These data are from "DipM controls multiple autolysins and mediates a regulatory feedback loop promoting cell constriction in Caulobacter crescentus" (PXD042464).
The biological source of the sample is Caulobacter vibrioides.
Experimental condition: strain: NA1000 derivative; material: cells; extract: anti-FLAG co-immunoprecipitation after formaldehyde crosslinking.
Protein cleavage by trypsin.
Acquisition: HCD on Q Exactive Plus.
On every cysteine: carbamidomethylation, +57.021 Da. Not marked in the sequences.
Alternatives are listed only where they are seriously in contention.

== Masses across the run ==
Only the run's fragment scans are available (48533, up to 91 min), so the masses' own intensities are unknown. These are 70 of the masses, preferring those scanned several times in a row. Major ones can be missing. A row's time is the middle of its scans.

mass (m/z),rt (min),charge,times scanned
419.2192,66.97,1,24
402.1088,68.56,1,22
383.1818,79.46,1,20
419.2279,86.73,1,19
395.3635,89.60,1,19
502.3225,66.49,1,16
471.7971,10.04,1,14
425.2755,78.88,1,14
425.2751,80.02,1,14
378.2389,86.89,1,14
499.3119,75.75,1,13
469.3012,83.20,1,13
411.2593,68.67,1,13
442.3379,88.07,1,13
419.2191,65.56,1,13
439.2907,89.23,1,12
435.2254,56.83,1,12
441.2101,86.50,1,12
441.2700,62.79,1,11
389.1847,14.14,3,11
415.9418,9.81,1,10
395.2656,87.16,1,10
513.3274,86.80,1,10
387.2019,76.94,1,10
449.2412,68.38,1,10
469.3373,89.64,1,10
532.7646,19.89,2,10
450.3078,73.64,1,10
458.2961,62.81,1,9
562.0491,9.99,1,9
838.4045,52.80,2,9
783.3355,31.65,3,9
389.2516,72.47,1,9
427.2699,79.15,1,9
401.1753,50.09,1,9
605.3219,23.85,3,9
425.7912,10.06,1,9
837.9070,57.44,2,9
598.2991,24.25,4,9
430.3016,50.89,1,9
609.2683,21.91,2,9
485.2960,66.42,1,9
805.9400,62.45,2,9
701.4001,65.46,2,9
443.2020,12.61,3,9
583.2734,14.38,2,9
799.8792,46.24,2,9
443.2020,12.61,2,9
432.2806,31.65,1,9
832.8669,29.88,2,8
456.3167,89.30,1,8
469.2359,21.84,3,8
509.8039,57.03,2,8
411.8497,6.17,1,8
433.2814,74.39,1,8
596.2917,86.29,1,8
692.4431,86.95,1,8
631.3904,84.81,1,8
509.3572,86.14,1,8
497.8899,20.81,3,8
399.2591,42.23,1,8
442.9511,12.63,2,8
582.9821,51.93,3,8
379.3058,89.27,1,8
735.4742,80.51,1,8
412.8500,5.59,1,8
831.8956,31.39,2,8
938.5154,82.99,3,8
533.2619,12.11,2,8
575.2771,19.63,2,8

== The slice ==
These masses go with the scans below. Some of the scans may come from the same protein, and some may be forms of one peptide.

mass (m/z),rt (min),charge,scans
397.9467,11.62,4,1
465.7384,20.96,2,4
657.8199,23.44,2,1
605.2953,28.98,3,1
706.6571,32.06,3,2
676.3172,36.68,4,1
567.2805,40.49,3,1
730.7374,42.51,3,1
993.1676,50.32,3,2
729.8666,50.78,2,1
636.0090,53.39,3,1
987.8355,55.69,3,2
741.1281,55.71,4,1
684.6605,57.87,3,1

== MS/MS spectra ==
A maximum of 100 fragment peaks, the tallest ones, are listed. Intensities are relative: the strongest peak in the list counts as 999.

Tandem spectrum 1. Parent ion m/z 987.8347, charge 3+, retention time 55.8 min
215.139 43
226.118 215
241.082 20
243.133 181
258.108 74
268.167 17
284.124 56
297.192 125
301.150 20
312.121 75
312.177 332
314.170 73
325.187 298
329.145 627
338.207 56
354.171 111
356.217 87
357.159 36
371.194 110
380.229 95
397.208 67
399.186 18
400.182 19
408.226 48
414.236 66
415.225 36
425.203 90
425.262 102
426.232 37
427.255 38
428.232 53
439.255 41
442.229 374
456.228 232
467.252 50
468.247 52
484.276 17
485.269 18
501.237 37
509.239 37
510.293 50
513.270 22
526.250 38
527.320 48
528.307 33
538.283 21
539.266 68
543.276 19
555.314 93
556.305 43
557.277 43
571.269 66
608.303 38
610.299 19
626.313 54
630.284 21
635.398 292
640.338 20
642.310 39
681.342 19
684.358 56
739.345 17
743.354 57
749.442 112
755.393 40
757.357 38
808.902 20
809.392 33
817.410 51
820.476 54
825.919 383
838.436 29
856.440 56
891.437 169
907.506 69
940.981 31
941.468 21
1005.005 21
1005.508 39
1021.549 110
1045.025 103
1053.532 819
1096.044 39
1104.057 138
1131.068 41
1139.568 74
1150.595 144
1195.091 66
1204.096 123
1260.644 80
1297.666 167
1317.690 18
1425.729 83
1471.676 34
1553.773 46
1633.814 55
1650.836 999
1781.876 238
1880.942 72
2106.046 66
Peptide matches:
#1 AQELIEATPGAVMPQQFENSANPLIHR | 99%
From: cysteine synthase (CCNA_03740, A0A0H3CE62)
Peak annotations:
y2+	312.177
y3+	425.262
y5+	635.398
y6+	749.442
y7+	820.476
y8+	907.506
y9+	1021.549
y10+	1150.595
y11+	1297.666
y12+	1425.729
y13+	1553.773
y14+	1650.836
y14++	825.919
y15+	1781.876
y15++	891.437
y16+	1880.942
y16++	940.981
y18++	1005.005
y19+	2106.046
y19++	1053.532
y20++	1104.057
y21++	1139.568
y22++	1204.096
y23++	1260.644
b3+	329.145
b4+	442.229
b5+	555.314
b6+	684.358
b7+	755.393
b8+	856.440
y14-NH3+	1633.814
y14-NH3++	817.410
y19-NH3++	1045.025
y21-NH3++	1131.068
y22-H2O++	1195.091
b3-NH3+	312.121
b4-NH3+	425.203
b5-NH3+	538.283
b8-H2O+	838.436
a3+	301.150
a4+	414.236
a5+	527.320
int EL-CO	215.139
int PQ	226.118
int EL	243.133
int QE	258.108
int IEA	314.170
int NPL	325.187
int ELI-H2O	338.207
int ELI	356.217
int MPQ	357.159
int QEL	371.194
int EATP	399.186
int LIEA	427.255
int VMPQ	456.228
int QELI	484.276
int PQQFE	630.284
y18++ iso1	1005.508

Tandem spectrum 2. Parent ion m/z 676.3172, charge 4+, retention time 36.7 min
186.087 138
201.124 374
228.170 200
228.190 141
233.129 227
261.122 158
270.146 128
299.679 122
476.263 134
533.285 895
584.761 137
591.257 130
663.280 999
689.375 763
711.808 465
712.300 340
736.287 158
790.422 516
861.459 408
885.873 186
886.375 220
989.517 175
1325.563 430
Peptide matches:
#1 MESHNHPSYIEPYQGAATGVGGIMR | 90%
From: Phosphoribosylformylglycinamidine synthase subunit PurL (purL, Q9A5F0)
Peak annotations:
y4+	476.263
y5+	533.285
y7+	689.375
y8+	790.422
y9+	861.459
y11+	989.517
b6+	736.287
b11+	1325.563
b11++	663.280
b12++	711.808
b15++	885.873
int QG	186.087
int PY-CO	233.129
int PY	261.122
b15++ iso1	886.375

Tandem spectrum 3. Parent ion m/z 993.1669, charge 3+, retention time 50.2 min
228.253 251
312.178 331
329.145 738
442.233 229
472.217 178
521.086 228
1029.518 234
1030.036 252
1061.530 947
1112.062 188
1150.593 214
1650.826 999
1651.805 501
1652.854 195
Compared with scan 1, the neutral mass is about 16.00 Da heavier. The peaks in common include scan 1's b3+, b4+, y2+, y10+ and y14+. Shifted by that mass, divided by the ion's charge: that scan's y19++ to 1061.530, y20++ to 1112.062.
Peptide matches:
#1 AQELIEATPGAVM(ox)PQQFENSANPLIHR | 90%
From: cysteine synthase (CCNA_03740, A0A0H3CE62)
Peak annotations:
y2+	312.178
y10+	1150.593
y14+	1650.826
y19++	1061.530
y20++	1112.062
b3+	329.145
b4+	442.233

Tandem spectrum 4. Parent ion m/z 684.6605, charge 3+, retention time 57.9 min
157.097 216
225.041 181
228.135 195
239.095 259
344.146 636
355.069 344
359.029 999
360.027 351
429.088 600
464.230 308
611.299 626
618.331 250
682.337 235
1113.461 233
Peptide matches:
#1 GVIDDIVQVSNDDAFAM(ox)AR | 90%
From: cysteine synthase (CCNA_03740, A0A0H3CE62)
Peak annotations:
y4+	464.230
y5+	611.299
y6+	682.337
y10+	1113.461
b2+	157.097
int IDD	344.146

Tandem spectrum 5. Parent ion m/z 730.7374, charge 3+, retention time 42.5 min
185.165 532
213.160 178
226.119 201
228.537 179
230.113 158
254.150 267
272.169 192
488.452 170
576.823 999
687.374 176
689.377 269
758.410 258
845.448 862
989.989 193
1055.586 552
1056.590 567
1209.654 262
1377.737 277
Peptide matches:
#1 ISAAVTAAQPAGPPLSASSLQPR | 90%
From: PAS-containing EAL phosphodiesterase (CCNA_01140, A0A0H3C782)
Peak annotations:
y2+	272.169
y6+	687.374
y7+	758.410
y8+	845.448
y10+	1055.586
y11++	576.823
y12+	1209.654
y14+	1377.737
y14++	689.377
b3-H2O+	254.150
int QP	226.119
int SAA	230.113
y10+ iso1	1056.590

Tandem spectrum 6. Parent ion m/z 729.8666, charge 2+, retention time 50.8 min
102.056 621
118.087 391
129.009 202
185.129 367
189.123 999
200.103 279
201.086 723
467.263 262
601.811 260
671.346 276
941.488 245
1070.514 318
Peptide matches:
#1 ALTAQWAAQEAEAV | 90%
From: Nucleotidyltransferase family protein (CCNA_01210, A0A0H3C7D9)
Peak annotations:
y1+	118.087
y2+	189.123
b2+	185.129
b6+	671.346
b9+	941.488
b10+	1070.514
b5-H2O+	467.263
int AQ	200.103
int EA	201.086
imm. E	102.056

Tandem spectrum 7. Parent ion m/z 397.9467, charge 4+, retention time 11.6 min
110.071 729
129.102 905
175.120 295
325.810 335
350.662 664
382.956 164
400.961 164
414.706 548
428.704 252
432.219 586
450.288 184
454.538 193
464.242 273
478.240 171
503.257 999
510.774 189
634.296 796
Peptide matches:
#1 VKFRDDGHMAGAER | 90%
From: Methyl-accepting chemotaxis protein (CCNA_02402, A0A0H3CAJ9)
Peak annotations:
y1+	175.120
y4+	432.219
y5+	503.257
y6+	634.296
y12+++	454.538
b8++	478.240
imm. H	110.071

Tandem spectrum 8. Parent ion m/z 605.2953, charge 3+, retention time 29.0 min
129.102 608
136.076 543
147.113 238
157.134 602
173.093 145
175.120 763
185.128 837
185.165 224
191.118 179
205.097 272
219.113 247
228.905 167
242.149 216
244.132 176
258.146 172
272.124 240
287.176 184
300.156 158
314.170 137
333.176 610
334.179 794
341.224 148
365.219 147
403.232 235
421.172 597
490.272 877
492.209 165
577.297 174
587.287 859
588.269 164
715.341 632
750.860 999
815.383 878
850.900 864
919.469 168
Peptide matches:
#1 IAEAGYGESYVRDVER | 90%
From: Methyl-accepting chemotaxis protein (CCNA_02402, A0A0H3CAJ9)
Peak annotations:
y1+	175.120
y3+	403.232
y12++	715.341
y13++	750.860
y14++	815.383
y15++	850.900
b2+	185.128
b3+	314.170
y7-NH3+	919.469
b6-H2O+	587.287
a2+	157.134
int AEA	272.124
int EAGY	421.172
imm. Y	136.076

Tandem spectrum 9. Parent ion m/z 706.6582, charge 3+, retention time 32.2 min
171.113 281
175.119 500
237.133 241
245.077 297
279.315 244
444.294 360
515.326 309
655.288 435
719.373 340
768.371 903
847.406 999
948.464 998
Peptide matches:
#1 HVMADTLEDSATGCDAGIVR | 90%
From: Phosphoribosylformylglycinamidine synthase subunit PurL (purL, Q9A5F0)
Peak annotations:
y1+	175.119
y4+	444.294
y5+	515.326
y8+	847.406
y9+	948.464
b2+	237.133
b6+	655.288
b7+	768.371
int GI	171.113
int ED	245.077

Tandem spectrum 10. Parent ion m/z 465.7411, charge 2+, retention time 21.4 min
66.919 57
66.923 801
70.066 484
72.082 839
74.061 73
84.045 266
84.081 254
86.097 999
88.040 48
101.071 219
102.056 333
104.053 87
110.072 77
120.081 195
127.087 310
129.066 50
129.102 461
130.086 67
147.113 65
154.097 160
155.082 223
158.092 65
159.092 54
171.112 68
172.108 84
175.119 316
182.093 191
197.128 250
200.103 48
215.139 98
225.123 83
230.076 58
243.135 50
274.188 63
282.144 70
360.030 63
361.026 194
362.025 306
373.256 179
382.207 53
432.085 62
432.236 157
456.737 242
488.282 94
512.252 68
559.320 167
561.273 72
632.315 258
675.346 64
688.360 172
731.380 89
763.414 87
Peptide matches:
#1 QAVAEAWR | 99%
From: Phosphoribosylformylglycinamidine synthase subunit PurL (purL, Q9A5F0)
Peak annotations:
y1+	175.119
y3+	432.236
y4+	561.273
y5+	632.315
y6+	731.380
b2+	200.103
y1-NH3+	158.092
b2-H2O+	182.093
b3-NH3+	282.144
a1+	101.071
a2+	172.108
precursor-H2O++	456.737
imm. V	72.082
imm. E-H2O	84.045
imm. E	102.056
imm. W	159.092

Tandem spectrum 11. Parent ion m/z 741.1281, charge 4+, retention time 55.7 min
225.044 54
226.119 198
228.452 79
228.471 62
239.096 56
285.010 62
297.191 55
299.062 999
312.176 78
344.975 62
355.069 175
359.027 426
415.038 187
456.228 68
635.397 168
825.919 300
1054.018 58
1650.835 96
The same neutral mass as scan 1, in a different charge state and at about the same time. Shared peaks include that scan's y2+, y5+, y14+ and y14++.
Peptide matches:
#1 AQELIEATPGAVMPQQFENSANPLIHR | 60%
From: cysteine synthase (CCNA_03740, A0A0H3CE62), if the peptide is right
Peak annotations:
y2+	312.176
y5+	635.397
y14+	1650.835
y14++	825.919
int PGA	226.119
int VMPQ	456.228

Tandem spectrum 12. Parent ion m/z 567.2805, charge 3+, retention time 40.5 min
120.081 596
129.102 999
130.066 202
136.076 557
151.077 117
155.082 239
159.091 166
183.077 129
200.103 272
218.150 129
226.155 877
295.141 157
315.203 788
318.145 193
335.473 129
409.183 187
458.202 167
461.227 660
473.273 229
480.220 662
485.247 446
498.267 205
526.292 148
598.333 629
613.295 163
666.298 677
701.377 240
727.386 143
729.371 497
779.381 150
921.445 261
Peptide matches:
#1 AAHEAWLPGYMSAPKA | 90%
From: Phosphoribosylformylglycinamidine synthase subunit PurL (purL, Q9A5F0)
Peak annotations:
y2+	218.150
y3+	315.203
y5+	473.273
y9+	921.445
y9++	461.227
b4+	409.183
b5+	480.220
b6+	666.298
b7+	779.381
int PG	155.082
int PK	226.155
int PGY	318.145
imm. Y	136.076
imm. W	159.091

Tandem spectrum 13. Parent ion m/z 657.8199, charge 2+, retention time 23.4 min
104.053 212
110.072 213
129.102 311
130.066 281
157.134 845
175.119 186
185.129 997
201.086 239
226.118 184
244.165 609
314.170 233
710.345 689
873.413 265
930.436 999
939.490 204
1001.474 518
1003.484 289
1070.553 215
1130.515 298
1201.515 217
Against scan 8, the neutral mass is about 499.24 Da lighter. Shared peaks include scan 8's b2+, b3+ and y1+.
Peptide matches:
#1 IAEAGYGESYVR | 99%
From: Methyl-accepting chemotaxis protein (CCNA_02402, A0A0H3CAJ9)
Peak annotations:
y1+	175.119
y6+	710.345
y7+	873.413
y8+	930.436
y9+	1001.474
y10+	1130.515
b2+	185.129
b3+	314.170
a2+	157.134
int AE	201.086

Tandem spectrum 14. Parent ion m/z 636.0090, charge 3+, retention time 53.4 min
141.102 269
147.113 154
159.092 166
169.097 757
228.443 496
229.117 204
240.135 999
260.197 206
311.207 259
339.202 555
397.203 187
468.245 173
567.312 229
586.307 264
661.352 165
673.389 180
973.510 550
Peptide matches:
#1 LDPAAVPAPTNWNEAVLK | 99%
From: Phosphoribosylformylglycinamidine synthase subunit PurL (purL, Q9A5F0)
Peak annotations:
y1+	147.113
y2+	260.197
y6+	673.389
y8+	973.510
y10++	586.307
b2+	229.117
b4+	397.203
b5+	468.245
b6+	567.312
y12-H2O++	661.352
int PA-CO	141.102
int PA	169.097
int PAA	240.135
int PAAV	339.202
imm. W	159.092

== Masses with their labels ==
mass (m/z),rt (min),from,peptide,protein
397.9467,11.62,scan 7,VKFRDDGHMAGAER,Methyl-accepting chemotaxis protein (A0A0H3CAJ9)
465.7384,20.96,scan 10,QAVAEAWR,purL
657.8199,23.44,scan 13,IAEAGYGESYVR,Methyl-accepting chemotaxis protein (A0A0H3CAJ9)
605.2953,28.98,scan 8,IAEAGYGESYVRDVER,Methyl-accepting chemotaxis protein (A0A0H3CAJ9)
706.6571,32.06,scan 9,HVMADTLEDSATGCDAGIVR,purL
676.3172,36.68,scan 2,MESHNHPSYIEPYQGAATGVGGIMR,purL
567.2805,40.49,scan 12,AAHEAWLPGYMSAPKA,purL
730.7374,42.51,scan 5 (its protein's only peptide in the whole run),ISAAVTAAQPAGPPLSASSLQPR,PAS-containing EAL phosphodiesterase (A0A0H3C782) (rests on one peptide)
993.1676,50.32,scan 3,AQELIEATPGAVM(ox)PQQFENSANPLIHR,cysteine synthase (A0A0H3CE62)
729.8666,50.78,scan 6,ALTAQWAAQEAEAV,Nucleotidyltransferase family protein (A0A0H3C7D9)
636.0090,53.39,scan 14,LDPAAVPAPTNWNEAVLK,purL
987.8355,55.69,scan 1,AQELIEATPGAVMPQQFENSANPLIHR,cysteine synthase (A0A0H3CE62)
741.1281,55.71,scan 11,AQELIEATPGAVMPQQFENSANPLIHR (uncertain),"cysteine synthase (A0A0H3CE62), if the peptide is right"
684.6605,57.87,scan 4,GVIDDIVQVSNDDAFAM(ox)AR,cysteine synthase (A0A0H3CE62)

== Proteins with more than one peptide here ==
- Scans 1, 3 and 4: 2 peptides of cysteine synthase (CCNA_03740, A0A0H3CE62). These scans cover residues 149-175 and 255-273 of its 328 residues. Scan 11 may belong here too.
- Scans 2, 9, 10, 12 and 14: 5 peptides of Phosphoribosylformylglycinamidine synthase subunit PurL (purL, Q9A5F0). These scans cover residues 95-119, 392-409, 429-448, 477-484 and 724-739 of its 739 residues.
- Scans 7, 8 and 13: 3 peptides of Methyl-accepting chemotaxis protein (CCNA_02402, A0A0H3CAJ9). These scans cover residues 54-67 and 76-91 of its 514 residues.